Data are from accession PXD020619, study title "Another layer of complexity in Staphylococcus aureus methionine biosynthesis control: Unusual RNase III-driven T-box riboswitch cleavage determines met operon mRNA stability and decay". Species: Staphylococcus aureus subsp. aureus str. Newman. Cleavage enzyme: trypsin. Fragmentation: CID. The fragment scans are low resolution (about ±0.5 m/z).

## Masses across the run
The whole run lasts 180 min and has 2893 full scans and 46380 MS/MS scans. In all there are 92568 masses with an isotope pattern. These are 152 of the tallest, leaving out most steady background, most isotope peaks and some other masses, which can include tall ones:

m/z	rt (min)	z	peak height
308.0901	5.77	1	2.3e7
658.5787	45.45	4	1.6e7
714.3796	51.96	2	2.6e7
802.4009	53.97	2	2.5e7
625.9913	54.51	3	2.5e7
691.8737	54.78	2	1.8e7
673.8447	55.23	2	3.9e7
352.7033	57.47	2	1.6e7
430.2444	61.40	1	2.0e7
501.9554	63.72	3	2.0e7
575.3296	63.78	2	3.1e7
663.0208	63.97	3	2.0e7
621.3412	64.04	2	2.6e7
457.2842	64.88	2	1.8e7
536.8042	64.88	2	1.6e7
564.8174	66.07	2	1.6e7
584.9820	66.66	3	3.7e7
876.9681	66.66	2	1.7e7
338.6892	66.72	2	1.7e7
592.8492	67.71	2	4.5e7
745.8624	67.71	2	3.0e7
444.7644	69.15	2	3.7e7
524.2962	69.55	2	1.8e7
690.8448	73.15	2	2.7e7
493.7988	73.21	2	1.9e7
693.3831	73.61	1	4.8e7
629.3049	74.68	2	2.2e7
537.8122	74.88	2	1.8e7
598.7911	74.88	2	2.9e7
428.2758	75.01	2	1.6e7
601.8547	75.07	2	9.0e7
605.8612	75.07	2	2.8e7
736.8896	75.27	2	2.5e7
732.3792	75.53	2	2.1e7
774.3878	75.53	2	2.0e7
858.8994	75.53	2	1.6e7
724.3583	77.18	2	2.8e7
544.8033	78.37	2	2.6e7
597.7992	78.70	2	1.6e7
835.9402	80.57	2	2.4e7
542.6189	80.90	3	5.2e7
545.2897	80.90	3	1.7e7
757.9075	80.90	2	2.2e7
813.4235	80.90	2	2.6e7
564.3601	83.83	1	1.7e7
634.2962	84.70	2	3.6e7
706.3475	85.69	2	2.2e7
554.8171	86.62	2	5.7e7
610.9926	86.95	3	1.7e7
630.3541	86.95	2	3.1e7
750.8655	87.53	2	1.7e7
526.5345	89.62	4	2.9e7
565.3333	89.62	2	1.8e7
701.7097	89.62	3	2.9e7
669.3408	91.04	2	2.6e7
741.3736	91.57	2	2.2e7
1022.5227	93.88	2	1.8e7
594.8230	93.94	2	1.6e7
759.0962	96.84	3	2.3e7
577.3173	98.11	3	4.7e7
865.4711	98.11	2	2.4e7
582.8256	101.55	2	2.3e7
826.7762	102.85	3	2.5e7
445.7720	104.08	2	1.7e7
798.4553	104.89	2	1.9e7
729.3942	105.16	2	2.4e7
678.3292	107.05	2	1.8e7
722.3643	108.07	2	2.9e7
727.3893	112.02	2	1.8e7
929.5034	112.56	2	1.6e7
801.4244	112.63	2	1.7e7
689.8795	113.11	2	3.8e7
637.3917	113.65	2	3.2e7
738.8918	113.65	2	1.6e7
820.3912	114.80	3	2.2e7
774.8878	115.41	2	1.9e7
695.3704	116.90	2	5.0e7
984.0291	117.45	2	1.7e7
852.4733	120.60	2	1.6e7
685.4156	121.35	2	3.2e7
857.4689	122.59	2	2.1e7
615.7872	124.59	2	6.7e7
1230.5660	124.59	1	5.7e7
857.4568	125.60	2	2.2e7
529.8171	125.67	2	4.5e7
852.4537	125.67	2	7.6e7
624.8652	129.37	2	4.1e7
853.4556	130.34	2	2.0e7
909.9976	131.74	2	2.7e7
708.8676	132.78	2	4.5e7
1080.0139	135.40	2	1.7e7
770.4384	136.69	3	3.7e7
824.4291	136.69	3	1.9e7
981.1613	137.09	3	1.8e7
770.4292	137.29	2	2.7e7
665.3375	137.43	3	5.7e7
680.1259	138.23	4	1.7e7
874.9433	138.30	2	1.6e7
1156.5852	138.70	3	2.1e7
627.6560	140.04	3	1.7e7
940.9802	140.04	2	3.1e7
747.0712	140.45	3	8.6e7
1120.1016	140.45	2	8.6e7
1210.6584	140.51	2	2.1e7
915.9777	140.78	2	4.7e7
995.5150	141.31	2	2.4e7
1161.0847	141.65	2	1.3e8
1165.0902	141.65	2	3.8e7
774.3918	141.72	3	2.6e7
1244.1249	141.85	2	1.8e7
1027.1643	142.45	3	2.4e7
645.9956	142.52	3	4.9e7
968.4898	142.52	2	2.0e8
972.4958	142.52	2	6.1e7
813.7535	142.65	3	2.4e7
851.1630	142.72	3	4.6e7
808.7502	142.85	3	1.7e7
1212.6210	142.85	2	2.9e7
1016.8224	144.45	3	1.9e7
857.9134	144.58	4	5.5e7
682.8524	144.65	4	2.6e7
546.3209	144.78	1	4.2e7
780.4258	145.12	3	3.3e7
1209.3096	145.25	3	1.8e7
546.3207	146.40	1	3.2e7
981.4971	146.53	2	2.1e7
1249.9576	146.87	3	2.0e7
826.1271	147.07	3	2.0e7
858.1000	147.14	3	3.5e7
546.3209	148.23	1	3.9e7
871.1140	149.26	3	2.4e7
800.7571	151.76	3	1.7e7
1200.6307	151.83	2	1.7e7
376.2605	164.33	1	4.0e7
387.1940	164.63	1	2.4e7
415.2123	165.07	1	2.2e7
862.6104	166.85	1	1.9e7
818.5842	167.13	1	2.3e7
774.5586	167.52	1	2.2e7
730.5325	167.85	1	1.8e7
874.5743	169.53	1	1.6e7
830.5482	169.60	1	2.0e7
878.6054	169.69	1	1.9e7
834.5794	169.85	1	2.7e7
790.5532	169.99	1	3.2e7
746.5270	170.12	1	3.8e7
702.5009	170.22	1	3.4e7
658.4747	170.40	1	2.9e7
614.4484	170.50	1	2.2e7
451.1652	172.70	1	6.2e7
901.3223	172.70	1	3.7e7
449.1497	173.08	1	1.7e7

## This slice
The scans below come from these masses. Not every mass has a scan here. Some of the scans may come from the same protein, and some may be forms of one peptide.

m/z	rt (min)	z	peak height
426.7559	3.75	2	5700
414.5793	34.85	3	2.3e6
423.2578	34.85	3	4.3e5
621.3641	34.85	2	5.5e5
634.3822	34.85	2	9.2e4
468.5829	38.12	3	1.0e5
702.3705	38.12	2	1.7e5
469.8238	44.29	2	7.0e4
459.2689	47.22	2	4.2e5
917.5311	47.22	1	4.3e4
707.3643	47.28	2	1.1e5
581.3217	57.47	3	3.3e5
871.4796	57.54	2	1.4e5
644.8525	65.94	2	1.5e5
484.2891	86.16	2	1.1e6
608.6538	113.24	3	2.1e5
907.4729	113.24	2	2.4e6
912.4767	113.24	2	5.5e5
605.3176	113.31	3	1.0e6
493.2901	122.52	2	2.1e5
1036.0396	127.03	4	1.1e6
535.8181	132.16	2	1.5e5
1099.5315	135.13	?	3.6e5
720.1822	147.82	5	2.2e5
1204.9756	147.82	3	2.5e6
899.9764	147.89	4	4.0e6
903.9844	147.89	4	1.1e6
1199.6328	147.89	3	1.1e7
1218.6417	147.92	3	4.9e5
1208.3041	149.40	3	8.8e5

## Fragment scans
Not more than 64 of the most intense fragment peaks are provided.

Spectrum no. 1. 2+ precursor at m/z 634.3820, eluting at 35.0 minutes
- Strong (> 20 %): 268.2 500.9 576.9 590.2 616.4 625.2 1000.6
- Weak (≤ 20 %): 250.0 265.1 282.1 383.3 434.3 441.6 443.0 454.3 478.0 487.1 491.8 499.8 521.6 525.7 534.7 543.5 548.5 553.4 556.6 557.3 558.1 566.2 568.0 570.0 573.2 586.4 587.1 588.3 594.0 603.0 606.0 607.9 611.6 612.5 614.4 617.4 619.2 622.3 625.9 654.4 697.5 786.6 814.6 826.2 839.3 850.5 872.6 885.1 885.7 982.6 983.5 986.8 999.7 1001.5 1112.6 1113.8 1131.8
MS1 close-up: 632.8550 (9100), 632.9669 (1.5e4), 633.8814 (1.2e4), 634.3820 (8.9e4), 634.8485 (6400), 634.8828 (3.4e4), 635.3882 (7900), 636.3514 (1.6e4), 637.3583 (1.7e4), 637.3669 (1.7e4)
Fragment annotation: 268.2 y_2 +LK[Label:13C(6)15N(2)]; 383.3 y_3 +D; 454.3 y_4 +A; 553.4 y_5 +V; 654.4 y_6 +T; 850.5 y_8 +PV; 986.8 y_9 +K[Label:13C(6)15N(2)]; 576.9 y_10(2+) +R[Label:13C(6)15N(4)]; 282.1 b_2 +DR[Label:13C(6)15N(4)]; 614.4 b_5 +K[Label:13C(6)15N(2)]PV; 814.6 b_7 +TV; 885.7 b_8 +A; 1000.6 b_9 +D; 500.9 b_9(2+); 1113.8 b_10 +L; 557.3 b_10(2+); 265.1 b_2-17; 697.5 b_6-18; 982.6 b_9-18; 586.4 a_5; 625.2 precursor-18(2+); 1001.5 b_9 isotope
Possible identities:
1. DR[Label:13C(6)15N(4)]K[Label:13C(6)15N(2)]PVTVADLK[Label:13C(6)15N(2)]	0.99
Source protein: Formate--tetrahydrofolate ligase (fhs, A6QHR5)

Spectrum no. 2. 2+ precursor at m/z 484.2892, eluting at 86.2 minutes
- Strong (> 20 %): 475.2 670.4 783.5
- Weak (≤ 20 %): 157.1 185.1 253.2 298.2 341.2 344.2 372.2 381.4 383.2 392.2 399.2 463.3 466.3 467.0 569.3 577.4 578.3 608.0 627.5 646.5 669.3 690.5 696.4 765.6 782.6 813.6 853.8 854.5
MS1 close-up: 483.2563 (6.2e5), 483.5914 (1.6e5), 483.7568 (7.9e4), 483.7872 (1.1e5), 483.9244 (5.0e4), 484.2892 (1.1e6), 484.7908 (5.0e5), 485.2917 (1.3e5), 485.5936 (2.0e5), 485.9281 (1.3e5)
Fragment annotation: 341.2 y_2 +WK[Label:13C(6)15N(2)]; 569.3 y_4 +EV; 670.4 y_5 +T; 783.5 y_6 +L; 392.2 y_6(2+); 854.5 y_7 +A; 185.1 b_2 +IA; 298.2 b_3 +L; 399.2 b_4 +T; 813.6 b_7 +EVW; 157.1 a_2; 475.2 precursor-18(2+)
Possible identities:
1. IALTEVWK[Label:13C(6)15N(2)]	0.99
Source protein: Formate--tetrahydrofolate ligase (fhs, A6QHR5)

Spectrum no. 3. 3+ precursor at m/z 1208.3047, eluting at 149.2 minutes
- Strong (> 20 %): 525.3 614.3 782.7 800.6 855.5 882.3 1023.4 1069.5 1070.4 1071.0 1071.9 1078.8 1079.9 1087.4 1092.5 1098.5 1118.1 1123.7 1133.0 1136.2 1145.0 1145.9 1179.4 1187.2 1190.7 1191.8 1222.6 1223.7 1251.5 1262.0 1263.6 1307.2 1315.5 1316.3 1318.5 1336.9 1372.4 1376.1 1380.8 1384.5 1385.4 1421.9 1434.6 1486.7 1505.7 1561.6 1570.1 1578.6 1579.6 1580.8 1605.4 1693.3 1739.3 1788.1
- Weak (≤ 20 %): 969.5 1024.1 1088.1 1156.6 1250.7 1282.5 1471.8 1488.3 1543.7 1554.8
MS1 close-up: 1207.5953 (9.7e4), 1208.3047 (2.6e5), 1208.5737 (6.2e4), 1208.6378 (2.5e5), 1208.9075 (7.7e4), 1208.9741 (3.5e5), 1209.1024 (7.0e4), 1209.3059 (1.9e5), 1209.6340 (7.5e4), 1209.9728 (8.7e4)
Fragment annotation: nothing assigned
Possible identities: no confident match

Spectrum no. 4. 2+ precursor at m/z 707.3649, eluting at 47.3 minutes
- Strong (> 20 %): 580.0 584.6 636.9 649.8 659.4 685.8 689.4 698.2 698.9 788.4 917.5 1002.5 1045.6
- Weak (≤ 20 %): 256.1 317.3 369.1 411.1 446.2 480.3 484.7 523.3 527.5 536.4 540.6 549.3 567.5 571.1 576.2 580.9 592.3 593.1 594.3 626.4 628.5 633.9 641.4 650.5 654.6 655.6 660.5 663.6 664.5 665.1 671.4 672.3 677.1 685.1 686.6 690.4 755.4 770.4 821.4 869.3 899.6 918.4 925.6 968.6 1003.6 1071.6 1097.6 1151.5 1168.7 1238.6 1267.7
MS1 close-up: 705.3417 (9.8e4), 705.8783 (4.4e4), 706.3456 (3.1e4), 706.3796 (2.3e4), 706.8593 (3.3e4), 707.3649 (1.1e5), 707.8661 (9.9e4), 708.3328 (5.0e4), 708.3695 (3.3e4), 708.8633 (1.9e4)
Fragment annotation: 317.3 y_3 +AVK; 659.4 y_6 +NVE; 788.4 y_7 +E; 917.5 y_8 +E; 1045.6 y_9 +K; 523.3 y_9(2+); 580.0 y_10(2+) +L; 636.9 y_11(2+) +N; 256.1 b_2 +[Delta:H(2)C(2)]-DN; 369.1 b_3 +L; 626.4 b_5 +KE; 755.4 b_6 +E; 869.3 b_7 +N; 968.6 b_8 +V; 1097.6 b_9 +E; 549.3 b_9(2+); 1168.7 b_10 +A; 1267.7 b_11 +V; 527.5 y_5-18; 641.4 y_6-18; 770.4 y_7-18; 480.3 b_4-17; 1151.5 b_10-17; 698.2 precursor-18(2+); 660.5 y_6 isotope; 918.4 y_8 isotope
Possible identities:
1. [Delta:H(2)C(2)]-DNLKEENVEAVK	0.85
Source protein: Formate--tetrahydrofolate ligase (fhs, A6QHR5)

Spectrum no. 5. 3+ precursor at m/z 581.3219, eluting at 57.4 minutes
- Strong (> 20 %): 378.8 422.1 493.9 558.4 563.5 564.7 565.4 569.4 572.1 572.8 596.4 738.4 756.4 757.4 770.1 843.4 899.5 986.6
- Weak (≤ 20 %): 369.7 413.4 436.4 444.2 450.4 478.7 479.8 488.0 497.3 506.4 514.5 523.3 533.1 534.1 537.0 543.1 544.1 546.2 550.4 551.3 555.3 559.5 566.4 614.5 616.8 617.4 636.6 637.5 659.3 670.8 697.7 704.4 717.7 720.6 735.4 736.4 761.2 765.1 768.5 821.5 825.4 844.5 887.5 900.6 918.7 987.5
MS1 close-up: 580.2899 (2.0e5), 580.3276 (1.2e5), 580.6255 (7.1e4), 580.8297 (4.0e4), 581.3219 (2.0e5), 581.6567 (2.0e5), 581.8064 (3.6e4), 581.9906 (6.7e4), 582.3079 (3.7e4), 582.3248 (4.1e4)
Fragment annotation: 558.4 y_6; 659.3 y_7 +T; 756.4 y_8 +P; 378.8 y_8(2+); 843.4 y_9 +S; 422.1 y_9(2+); 488.0 y_10(2+) +M; 523.3 y_11(2+) +A; 497.3 b_5; 596.4 b_6 +V; 768.5 b_8 +TA; 899.5 b_9 +M; 450.4 b_9(2+); 986.6 b_10 +S; 493.9 b_10(2+); 770.1 b_16(2+); 444.2 y_5-17; 738.4 y_8-18; 757.4 y_8 isotope; 844.5 y_9 isotope; 900.6 b_9 isotope; 987.5 b_10 isotope
Possible identities:
1. GKVVLVTAMSPTPAGEGK	0.99
Source protein: Formate--tetrahydrofolate ligase (fhs, A6QHR5)

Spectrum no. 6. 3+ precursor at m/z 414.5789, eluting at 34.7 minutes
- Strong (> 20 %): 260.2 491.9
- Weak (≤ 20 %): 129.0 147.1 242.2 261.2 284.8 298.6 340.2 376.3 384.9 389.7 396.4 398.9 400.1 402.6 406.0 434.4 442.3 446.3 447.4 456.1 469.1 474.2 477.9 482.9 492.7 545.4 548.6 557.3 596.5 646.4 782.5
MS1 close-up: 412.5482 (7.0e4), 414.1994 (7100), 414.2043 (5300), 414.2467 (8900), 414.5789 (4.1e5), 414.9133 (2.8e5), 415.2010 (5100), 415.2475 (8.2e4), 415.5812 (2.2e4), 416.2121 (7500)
Fragment annotation: 260.2 y_2 +LK; 545.4 y_5 +VAD; 646.4 y_6 +T; 376.3 y_10(3+); 298.6 b_5(2+); 434.4 b_8(2+) +TVA; 491.9 b_9(2+) +D; 242.2 y_2-18; 482.9 b_9-18(2+)
Possible identities:
1. DRKPVTVADLK	0.99
Source protein: Formate--tetrahydrofolate ligase (fhs, A6QHR5)

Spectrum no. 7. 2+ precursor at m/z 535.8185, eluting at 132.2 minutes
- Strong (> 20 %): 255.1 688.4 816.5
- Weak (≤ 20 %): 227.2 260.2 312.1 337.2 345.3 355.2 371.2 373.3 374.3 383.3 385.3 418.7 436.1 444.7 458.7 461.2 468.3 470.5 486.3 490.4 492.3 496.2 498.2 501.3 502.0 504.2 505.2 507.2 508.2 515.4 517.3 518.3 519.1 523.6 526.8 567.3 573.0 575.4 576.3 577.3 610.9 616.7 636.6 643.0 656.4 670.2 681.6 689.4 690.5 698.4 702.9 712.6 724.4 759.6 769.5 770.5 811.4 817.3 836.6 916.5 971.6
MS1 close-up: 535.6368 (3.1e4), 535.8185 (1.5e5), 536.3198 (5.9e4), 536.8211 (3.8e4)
Fragment annotation: nothing assigned
Possible identities: no reliable match

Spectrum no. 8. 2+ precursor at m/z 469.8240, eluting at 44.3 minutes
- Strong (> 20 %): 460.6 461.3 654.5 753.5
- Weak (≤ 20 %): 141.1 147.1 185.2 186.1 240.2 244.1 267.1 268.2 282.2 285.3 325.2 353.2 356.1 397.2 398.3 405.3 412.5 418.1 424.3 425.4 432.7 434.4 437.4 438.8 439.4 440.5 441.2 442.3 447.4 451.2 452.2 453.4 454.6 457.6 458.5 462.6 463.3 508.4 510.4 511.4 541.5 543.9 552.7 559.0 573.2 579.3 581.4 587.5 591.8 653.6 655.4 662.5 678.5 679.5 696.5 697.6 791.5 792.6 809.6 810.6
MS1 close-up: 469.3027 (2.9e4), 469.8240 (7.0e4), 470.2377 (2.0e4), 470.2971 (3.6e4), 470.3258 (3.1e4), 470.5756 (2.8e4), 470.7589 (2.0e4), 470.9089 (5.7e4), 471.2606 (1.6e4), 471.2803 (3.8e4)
Fragment annotation: 147.1 y_1 +K; 541.5 y_5; 654.5 y_6 +I; 753.5 y_7 +V; 186.1 b_1 +[Carbamidomethyl]-K; 285.3 b_2 +V; 398.3 b_3 +I; 679.5 b_6 +APL; 792.6 b_7 +I; 268.2 b_2-17; 662.5 b_6-17; 460.6 precursor-18(2+); 655.4 y_6 isotope
Possible identities:
1. [Carbamidomethyl]-KVIAPLIK	0.45
2. K[Carbamidomethyl]VIAPLIK	0.15
Source protein: Flotillin-like protein FloA (floA, A6QHB6), if the peptide is right

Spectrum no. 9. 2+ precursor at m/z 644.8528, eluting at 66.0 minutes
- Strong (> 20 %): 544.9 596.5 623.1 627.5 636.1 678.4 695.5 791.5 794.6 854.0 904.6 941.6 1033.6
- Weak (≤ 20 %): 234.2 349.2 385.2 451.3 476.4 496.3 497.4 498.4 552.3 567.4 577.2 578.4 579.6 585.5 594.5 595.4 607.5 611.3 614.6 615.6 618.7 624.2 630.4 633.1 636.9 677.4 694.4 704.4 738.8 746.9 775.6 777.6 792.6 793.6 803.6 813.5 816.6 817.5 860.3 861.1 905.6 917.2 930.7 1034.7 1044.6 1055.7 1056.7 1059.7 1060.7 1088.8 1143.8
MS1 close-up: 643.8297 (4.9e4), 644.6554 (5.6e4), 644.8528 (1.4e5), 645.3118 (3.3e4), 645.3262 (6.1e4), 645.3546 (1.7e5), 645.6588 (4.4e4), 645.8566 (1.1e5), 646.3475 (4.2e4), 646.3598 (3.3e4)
Fragment annotation: 234.2 y_2 +SK; 476.4 y_4 +IE; 678.4 y_6 +SD; 791.5 y_7 +I; 904.6 y_8 +I; 1033.6 y_9 +E; 385.2 b_3 +[Delta:H(2)C(2)]-TKE; 498.4 b_4 +I; 611.3 b_5 +I; 813.5 b_7 +SD; 1055.7 b_9 +IE; 636.1 precursor-18(2+); 792.6 y_7 isotope; 905.6 y_8 isotope; 1034.7 y_9 isotope; 1056.7 b_9 isotope
Possible identities:
1. [Delta:H(2)C(2)]-TKEIISDIESK	0.85
Source protein: Uncharacterized protein (NWMN_1861, A0A0H3K9B0)

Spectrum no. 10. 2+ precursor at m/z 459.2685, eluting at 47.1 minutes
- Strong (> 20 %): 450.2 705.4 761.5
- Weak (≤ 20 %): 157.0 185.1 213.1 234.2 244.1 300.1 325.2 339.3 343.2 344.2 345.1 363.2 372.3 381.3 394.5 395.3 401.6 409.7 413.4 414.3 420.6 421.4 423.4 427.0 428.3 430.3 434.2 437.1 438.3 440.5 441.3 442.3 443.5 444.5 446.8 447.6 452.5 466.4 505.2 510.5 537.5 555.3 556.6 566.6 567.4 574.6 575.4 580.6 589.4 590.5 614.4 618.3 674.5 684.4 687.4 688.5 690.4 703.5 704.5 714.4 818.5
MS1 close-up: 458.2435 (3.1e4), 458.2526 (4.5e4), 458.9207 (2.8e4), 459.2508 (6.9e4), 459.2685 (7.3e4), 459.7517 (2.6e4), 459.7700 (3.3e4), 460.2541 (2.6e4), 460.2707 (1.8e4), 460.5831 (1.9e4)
Fragment annotation: 234.2 y_2 +SK; 363.2 y_3 +E; 575.4 y_5 +LV; 674.5 y_6 +V; 761.5 y_7 +S; 381.3 y_7(2+); 343.2 b_4; 555.3 b_6 +LV; 684.4 b_7 +E; 325.2 b_4-18; 438.3 b_5-18; 428.3 a_5; 450.2 precursor-18(2+)
Possible identities:
1. GVSVLVESK	0.99
Source protein: Pur operon repressor (purR, A0A0H3KB19)

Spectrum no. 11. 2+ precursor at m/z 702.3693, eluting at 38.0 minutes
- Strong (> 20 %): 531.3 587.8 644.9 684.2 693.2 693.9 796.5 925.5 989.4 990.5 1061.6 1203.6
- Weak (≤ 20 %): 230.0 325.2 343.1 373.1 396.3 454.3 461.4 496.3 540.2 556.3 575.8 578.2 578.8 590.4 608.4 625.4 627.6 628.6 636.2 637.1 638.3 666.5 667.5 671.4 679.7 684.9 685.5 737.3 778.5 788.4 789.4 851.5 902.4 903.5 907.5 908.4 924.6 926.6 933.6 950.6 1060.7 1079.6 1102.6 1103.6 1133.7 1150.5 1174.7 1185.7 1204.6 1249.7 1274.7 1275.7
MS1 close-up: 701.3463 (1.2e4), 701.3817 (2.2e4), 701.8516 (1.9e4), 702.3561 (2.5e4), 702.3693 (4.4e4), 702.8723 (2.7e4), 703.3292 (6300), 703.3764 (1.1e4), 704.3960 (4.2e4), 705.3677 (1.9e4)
Fragment annotation: 325.2 y_3 +AVK[Label:13C(6)15N(2)]; 454.3 y_4 +E; 667.5 y_6 +NV; 796.5 y_7 +E; 925.5 y_8 +E; 1061.6 y_9 +K[Label:13C(6)15N(2)]; 1174.7 y_10 +L; 587.8 y_10(2+); 644.9 y_11(2+) +N; 230.0 b_2 +DN; 343.1 b_3 +L; 608.4 b_5 +K[Label:13C(6)15N(2)]E; 737.3 b_6 +E; 851.5 b_7 +N; 950.6 b_8 +V; 1079.6 b_9 +E; 1150.5 b_10 +A; 1249.7 b_11 +V; 625.4 b_11(2+); 778.5 y_7-18; 907.5 y_8-18; 578.8 y_10-18(2+); 461.4 b_4-18; 590.4 b_5-18; 1133.7 b_10-17; 531.3 y_9(2+) or b_9-18(2+); 693.2 precursor-18(2+); 926.6 y_8 isotope
Possible identities:
1. DNLK[Label:13C(6)15N(2)]EENVEAVK[Label:13C(6)15N(2)]	0.99
Source protein: Formate--tetrahydrofolate ligase (fhs, A6QHR5)

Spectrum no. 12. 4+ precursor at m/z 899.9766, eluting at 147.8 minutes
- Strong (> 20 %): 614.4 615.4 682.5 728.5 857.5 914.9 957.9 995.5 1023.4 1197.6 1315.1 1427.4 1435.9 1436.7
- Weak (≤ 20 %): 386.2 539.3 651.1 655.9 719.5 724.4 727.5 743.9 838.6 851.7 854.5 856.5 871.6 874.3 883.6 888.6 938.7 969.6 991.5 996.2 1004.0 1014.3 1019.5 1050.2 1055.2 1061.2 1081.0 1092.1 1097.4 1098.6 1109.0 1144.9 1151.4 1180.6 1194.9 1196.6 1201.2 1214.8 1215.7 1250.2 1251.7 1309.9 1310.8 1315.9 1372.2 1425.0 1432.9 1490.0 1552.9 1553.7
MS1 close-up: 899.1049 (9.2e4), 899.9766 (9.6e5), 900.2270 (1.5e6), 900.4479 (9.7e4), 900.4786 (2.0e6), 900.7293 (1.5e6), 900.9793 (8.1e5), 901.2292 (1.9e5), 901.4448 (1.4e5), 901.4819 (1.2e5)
Fragment annotation: 614.4 y_5; 727.5 y_6 +L; 856.5 y_7 +E; 969.6 y_8 +L; 1023.4 y_17(2+); 682.5 y_17(3+); 1144.9 y_19(2+) +DQ; 1201.2 y_20(2+) +I; 1372.2 y_23(2+) +LEV; 1097.4 b_11; 1196.6 b_12 +V; 1309.9 b_13 +I; 1552.9 b_15 +DQ; 1250.2 b_23(2+); 1435.9 b_26(2+) +ELE; 386.2 y_3-18; 1315.1 y_22(2+) or b_24(2+); 1310.8 b_13 isotope; 1553.7 b_15 isotope
Possible identities:
1. GGVDLANEVLEVIDQPNSFKPLYELELPLEQK	0.90
Source protein: Formate--tetrahydrofolate ligase (fhs, A6QHR5)

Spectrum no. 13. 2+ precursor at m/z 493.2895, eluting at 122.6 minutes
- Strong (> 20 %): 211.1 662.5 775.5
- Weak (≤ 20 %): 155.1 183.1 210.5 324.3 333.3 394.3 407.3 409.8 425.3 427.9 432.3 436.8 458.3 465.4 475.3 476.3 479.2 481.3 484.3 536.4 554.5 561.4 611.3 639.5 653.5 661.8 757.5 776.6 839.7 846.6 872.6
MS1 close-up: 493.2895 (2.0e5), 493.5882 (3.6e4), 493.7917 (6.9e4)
Fragment annotation: 333.3 y_2 +WK; 432.3 y_3 +V; 561.4 y_4 +E; 662.5 y_5 +T; 775.5 y_6 +L; 846.6 y_7 +A; 211.1 b_2 +[Delta:H(2)C(2)]-IA; 324.3 b_3 +L; 425.3 b_4 +T; 653.5 b_6 +EV; 757.5 y_6-18; 536.4 b_5-18; 183.1 a_2; 484.3 precursor-18(2+); 776.6 y_6 isotope
Possible identities:
1. [Delta:H(2)C(2)]-IALTEVWK	0.45
Source protein: Formate--tetrahydrofolate ligase (fhs, A6QHR5), if the peptide is right

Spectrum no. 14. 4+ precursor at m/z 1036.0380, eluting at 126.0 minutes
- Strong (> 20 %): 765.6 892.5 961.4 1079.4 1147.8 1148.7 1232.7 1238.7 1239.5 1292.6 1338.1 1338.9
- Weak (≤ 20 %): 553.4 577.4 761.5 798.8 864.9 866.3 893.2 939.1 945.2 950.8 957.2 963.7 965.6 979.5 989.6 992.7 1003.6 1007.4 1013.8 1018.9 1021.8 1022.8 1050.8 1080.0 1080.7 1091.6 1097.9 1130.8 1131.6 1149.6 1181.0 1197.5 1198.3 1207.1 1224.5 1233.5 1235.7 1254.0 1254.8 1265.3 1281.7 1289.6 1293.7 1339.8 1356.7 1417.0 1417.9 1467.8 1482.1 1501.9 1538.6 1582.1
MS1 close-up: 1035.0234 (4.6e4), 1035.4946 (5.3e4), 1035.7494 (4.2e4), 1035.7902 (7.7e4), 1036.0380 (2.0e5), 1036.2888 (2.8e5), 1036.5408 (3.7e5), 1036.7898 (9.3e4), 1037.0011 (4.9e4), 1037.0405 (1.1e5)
Fragment annotation: 577.4 y_5; 761.5 y_7 +LA; 961.4 y_9 +SI; 1235.7 y_11 +C[Carbamidomethyl]N; 1292.6 y_12 +G; 864.9 y_16(2+); 1079.4 y_21(2+); 1147.8 y_22(2+) +H; 1197.5 y_23(2+) +V; 1254.0 y_24(2+) +L; 1289.6 y_25(2+) +A; 1338.1 y_26(2+) +P; 892.5 y_26(3+); 1482.1 y_29(2+) +EGT; 1538.6 y_30(2+) +I; 1130.8 y_33(3+) +VQS; 1238.7 y_36(3+) +PNL; 979.5 b_9; 992.7 b_19(2+); 1207.1 b_24(2+); 1356.7 b_27(2+) +N[Deamidated]IA; 950.8 b_28(3+) +H; 1097.9 y_32(3+) or b_22(2+); 1582.1 y_31(2+) or b_31-18(2+); 1293.7 y_12 isotope
Possible identities:
1. DAIKPNLVQSIEGTPALVHGGPFAN[Deamidated]IAHGC[Carbamidomethyl]NSILATETAR	0.60
2. DAIKPNLVQSIEGTPALVHGGPFANIAHGC[Carbamidomethyl]N[Deamidated]SILATETAR	0.20
3. DAIKPNLVQSIEGTPALVHGGPFANIAHGC[Carbamidomethyl]NSILATETAR with an M+1 precursor	0.15
Source protein: Formate--tetrahydrofolate ligase (fhs, A6QHR5)

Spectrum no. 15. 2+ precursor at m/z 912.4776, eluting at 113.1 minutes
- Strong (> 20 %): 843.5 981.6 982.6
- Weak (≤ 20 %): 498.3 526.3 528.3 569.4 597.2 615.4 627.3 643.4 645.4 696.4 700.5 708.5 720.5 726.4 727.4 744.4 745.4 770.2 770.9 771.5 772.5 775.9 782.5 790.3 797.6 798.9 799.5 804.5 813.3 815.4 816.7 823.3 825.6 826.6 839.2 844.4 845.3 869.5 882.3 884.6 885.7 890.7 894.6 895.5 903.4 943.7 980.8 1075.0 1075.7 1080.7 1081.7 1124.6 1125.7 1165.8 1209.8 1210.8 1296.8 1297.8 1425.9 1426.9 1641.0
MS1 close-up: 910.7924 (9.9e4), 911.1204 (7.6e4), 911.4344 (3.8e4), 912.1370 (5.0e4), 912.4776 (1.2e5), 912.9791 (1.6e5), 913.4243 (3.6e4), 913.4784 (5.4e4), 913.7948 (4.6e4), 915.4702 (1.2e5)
Fragment annotation: 498.3 y_4; 569.4 y_5 +A; 700.5 y_6 +M; 771.5 y_7 +A; 981.6 y_9 +PL; 1080.7 y_10 +V; 1209.8 y_11 +E; 1296.8 y_12 +S; 1425.9 y_13 +E; 528.3 b_5; 615.4 b_6 +S; 744.4 b_7 +E; 843.5 b_8 +V; 1124.6 b_11 +PLA; 726.4 b_7-18; 825.6 b_8-18; 745.4 b_7 isotope; 772.5 y_7 isotope; 826.6 b_8-18 isotope; 844.4 b_8 isotope; 982.6 y_9 isotope; 1081.7 y_10 isotope; 1125.7 b_11 isotope; 1210.8 y_11 isotope; 1297.8 y_12 isotope; 1426.9 y_13 isotope
Possible identities:
1. VVEAESEVPLAMAEALR[Label:13C(6)15N(4)]	0.99
Source protein: Flotillin-like protein FloA (floA, A6QHB6)

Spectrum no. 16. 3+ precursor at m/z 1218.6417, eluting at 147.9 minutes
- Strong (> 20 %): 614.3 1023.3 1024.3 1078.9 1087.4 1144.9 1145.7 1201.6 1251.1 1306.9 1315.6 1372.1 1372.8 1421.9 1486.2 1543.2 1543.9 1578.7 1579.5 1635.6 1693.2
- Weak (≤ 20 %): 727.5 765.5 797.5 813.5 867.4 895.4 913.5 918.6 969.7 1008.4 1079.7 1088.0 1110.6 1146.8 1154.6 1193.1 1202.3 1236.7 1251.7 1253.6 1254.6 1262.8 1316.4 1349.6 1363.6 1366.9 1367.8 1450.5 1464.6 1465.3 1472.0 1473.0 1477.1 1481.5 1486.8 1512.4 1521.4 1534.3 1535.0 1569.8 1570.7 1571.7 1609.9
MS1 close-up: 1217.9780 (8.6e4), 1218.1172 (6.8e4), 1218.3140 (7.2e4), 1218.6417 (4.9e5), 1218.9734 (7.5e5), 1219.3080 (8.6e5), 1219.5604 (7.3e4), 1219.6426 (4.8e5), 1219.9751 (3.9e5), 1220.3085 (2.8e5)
Fragment annotation: 614.3 y_5; 727.5 y_6 +L; 969.7 y_8 +LE; 1472.0 y_12; 1023.3 y_17(2+); 1087.4 y_18(2+) +Q; 1144.9 y_19(2+) +D; 1201.6 y_20(2+) +I; 1251.1 y_21(2+) +V; 1315.6 y_22(2+) +E; 1372.1 y_23(2+) +L; 1486.2 y_25(2+) +EV; 1543.2 y_26(2+) +N; 1578.7 y_27(2+) +A; 813.5 b_8; 1154.6 b_11 +VLE; 1253.6 b_12 +V; 1366.9 b_13 +I; 1609.9 b_15 +DQ; 1464.6 b_26(2+); 895.4 b_9-17; 1008.4 b_10-17; 1236.7 b_12-17; 1349.6 b_13-17; 1367.8 b_13 isotope
Possible identities:
1. [Carbamidomethyl]-GGVDLANEVLEVIDQPNSFKPLYELELPLEQK	0.40
2. GGVD[Carbamidomethyl]LANEVLEVIDQPNSFKPLYELELPLEQK	0.10
Source protein: Formate--tetrahydrofolate ligase (fhs, A6QHR5), if the peptide is right

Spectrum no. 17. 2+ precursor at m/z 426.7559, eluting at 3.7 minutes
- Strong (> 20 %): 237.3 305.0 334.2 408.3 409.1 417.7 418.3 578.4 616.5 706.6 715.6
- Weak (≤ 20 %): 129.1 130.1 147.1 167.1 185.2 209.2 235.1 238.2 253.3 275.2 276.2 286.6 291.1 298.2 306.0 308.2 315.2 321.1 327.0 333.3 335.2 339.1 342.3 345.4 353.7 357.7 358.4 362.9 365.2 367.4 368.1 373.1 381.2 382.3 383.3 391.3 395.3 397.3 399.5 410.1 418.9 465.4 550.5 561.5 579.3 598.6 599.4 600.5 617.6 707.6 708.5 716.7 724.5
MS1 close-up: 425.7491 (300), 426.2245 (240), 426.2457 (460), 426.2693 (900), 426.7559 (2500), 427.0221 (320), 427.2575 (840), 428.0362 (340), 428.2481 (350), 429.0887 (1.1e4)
Fragment annotation: 147.1 y_1 +K; 275.2 y_2 +K; 616.5 y_5 +NNI; 715.6 y_6 +V; 358.4 y_6(2+); 237.3 b_2 +HV; 465.4 b_4 +NN; 578.4 b_5 +I; 706.6 b_6 +K; 599.4 y_5-17; 333.3 b_3-18; 334.2 b_3-17; 209.2 a_2; 417.7 precursor-18(2+); 579.3 b_5 isotope; 600.5 y_5-17 isotope; 617.6 y_5 isotope; 707.6 b_6 isotope; 716.7 y_6 isotope
Possible identities:
1. HVNNIKK	0.95
Source protein: Formate--tetrahydrofolate ligase (fhs, A6QHR5)

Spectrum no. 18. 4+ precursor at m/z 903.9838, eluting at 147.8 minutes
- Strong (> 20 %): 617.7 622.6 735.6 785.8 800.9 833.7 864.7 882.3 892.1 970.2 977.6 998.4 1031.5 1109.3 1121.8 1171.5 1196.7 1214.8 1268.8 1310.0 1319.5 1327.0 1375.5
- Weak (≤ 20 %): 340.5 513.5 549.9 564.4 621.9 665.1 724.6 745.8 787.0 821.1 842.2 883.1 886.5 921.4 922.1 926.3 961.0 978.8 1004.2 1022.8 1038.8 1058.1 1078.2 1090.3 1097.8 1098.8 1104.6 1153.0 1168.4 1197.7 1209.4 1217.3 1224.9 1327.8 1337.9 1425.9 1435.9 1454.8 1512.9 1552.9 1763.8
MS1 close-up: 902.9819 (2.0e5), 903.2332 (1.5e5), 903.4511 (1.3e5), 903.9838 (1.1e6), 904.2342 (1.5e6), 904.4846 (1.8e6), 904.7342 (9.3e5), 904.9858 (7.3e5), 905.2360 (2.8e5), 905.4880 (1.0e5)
Relative to scan 12, the neutral mass is about 16.03 Da heavier. Recurring here: that scan's b_11, b_12 and b_15. Shifted by that mass, divided by the ion's charge: scan 12's y_17(2+) to 1031.5, y_19(2+) to 1153.0, y_20(2+) to 1209.4.
Fragment annotation: 622.6 y_5; 735.6 y_6 +L; 864.7 y_7 +E; 977.6 y_8 +L; 1031.5 y_17(2+); 1153.0 y_19(2+) +DQ; 1209.4 y_20(2+) +I; 513.5 b_6; 1097.8 b_11; 1196.7 b_12 +V; 1552.9 b_15 +IDQ; 926.3 b_18(2+) +PNS; 1375.5 b_25(2+); 1310.0 b_13 or b_24-18(2+); 1098.8 b_11 isotope; 1197.7 b_12 isotope
Possible identities:
1. GGVDLANEVLEVIDQPNSFK[Label:13C(6)15N(2)]PLYELELPLEQK[Label:13C(6)15N(2)]	0.90
Source protein: Formate--tetrahydrofolate ligase (fhs, A6QHR5)

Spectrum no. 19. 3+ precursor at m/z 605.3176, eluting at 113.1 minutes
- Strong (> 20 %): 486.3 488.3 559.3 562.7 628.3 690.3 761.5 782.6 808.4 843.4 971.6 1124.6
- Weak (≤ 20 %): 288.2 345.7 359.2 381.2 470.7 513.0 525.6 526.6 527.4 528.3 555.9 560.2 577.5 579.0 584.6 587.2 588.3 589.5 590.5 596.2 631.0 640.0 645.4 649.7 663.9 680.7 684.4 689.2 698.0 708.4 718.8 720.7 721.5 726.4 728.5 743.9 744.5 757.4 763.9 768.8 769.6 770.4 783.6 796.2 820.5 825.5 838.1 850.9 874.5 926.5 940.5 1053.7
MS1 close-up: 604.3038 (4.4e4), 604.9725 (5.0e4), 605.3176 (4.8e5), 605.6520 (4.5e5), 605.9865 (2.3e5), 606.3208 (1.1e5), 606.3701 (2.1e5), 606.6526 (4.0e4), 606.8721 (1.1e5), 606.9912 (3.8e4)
Relative to scan 15, this peptide measures about 10.01 Da lighter. The peaks in common include that scan's b_8 and b_11. Shifted by that mass: that scan's y_4 to 488.3, y_5 to 559.3, y_6 to 690.3, y_7 to 761.5, y_9 to 971.6.
Fragment annotation: 288.2 y_2 +LR; 359.2 y_3 +A; 488.3 y_4 +E; 559.3 y_5 +A; 690.3 y_6 +M; 761.5 y_7 +A; 874.5 y_8 +L; 971.6 y_9 +P; 486.3 y_9(2+); 708.4 y_13(2+); 743.9 y_14(2+) +A; 808.4 y_15(2+) +E; 843.4 b_8; 940.5 b_9 +P; 470.7 b_9(2+); 1053.7 b_10 +L; 1124.6 b_11 +A; 562.7 b_11(2+); 628.3 b_12(2+) +M; 663.9 b_13(2+) +A; 728.5 b_14(2+) +E; 763.9 b_15(2+) +A; 820.5 b_16(2+) +L; 726.4 b_7-18; 825.5 b_8-18; 560.2 y_5 isotope
Possible identities:
1. VVEAESEVPLAMAEALR	0.99
Source protein: Flotillin-like protein FloA (floA, A6QHB6)

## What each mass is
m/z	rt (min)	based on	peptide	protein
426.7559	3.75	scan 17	HVNNIKK	fhs
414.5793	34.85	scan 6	DRKPVTVADLK	fhs
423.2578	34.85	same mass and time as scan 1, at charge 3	DR[Label:13C(6)15N(4)]K[Label:13C(6)15N(2)]PVTVADLK[Label:13C(6)15N(2)]	fhs
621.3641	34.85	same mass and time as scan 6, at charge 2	DRKPVTVADLK	fhs
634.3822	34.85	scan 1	DR[Label:13C(6)15N(4)]K[Label:13C(6)15N(2)]PVTVADLK[Label:13C(6)15N(2)]	fhs
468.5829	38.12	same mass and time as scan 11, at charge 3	DNLK[Label:13C(6)15N(2)]EENVEAVK[Label:13C(6)15N(2)]	fhs
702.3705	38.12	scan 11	DNLK[Label:13C(6)15N(2)]EENVEAVK[Label:13C(6)15N(2)]	fhs
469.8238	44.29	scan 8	[Carbamidomethyl]-KVIAPLIK (only a guess)	floA, if the peptide is right
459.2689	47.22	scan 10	GVSVLVESK	purR
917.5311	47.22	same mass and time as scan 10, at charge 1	GVSVLVESK	purR
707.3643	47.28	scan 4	[Delta:H(2)C(2)]-DNLKEENVEAVK	fhs
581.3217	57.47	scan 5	GKVVLVTAMSPTPAGEGK	fhs
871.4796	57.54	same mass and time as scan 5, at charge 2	GKVVLVTAMSPTPAGEGK	fhs
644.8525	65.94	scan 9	[Delta:H(2)C(2)]-TKEIISDIESK	Uncharacterized protein (A0A0H3K9B0)
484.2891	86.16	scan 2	IALTEVWK[Label:13C(6)15N(2)]	fhs
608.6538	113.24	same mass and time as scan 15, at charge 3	VVEAESEVPLAMAEALR[Label:13C(6)15N(4)]	floA
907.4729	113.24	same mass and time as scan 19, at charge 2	VVEAESEVPLAMAEALR	floA
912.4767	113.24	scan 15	VVEAESEVPLAMAEALR[Label:13C(6)15N(4)]	floA
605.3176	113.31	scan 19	VVEAESEVPLAMAEALR	floA
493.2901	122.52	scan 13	[Delta:H(2)C(2)]-IALTEVWK (only a guess)	fhs, if the peptide is right
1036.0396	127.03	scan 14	DAIKPNLVQSIEGTPALVHGGPFAN[Deamidated]IAHGC[Carbamidomethyl]NSILATETAR (modification uncertain)	fhs
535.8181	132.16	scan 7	unknown	-
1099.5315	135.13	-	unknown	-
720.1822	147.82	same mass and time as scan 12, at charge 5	GGVDLANEVLEVIDQPNSFKPLYELELPLEQK	fhs
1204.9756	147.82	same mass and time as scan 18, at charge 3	GGVDLANEVLEVIDQPNSFK[Label:13C(6)15N(2)]PLYELELPLEQK[Label:13C(6)15N(2)]	fhs
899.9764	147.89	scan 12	GGVDLANEVLEVIDQPNSFKPLYELELPLEQK	fhs
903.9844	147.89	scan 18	GGVDLANEVLEVIDQPNSFK[Label:13C(6)15N(2)]PLYELELPLEQK[Label:13C(6)15N(2)]	fhs
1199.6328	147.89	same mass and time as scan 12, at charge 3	GGVDLANEVLEVIDQPNSFKPLYELELPLEQK	fhs
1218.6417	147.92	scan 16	[Carbamidomethyl]-GGVDLANEVLEVIDQPNSFKPLYELELPLEQK (only a guess)	fhs, if the peptide is right
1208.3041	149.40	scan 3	unknown	-

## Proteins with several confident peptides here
- Scans 1, 2, 4, 5, 6, 11, 12, 14, 17 and 18: 7 peptides of Formate--tetrahydrofolate ligase (fhs, A6QHR5). These scans cover residues 54-71, 229-239, 250-289, 343-354, 363-369, 403-410 and 415-446 of its 555 residues. Scans 13 and 16 may belong here too.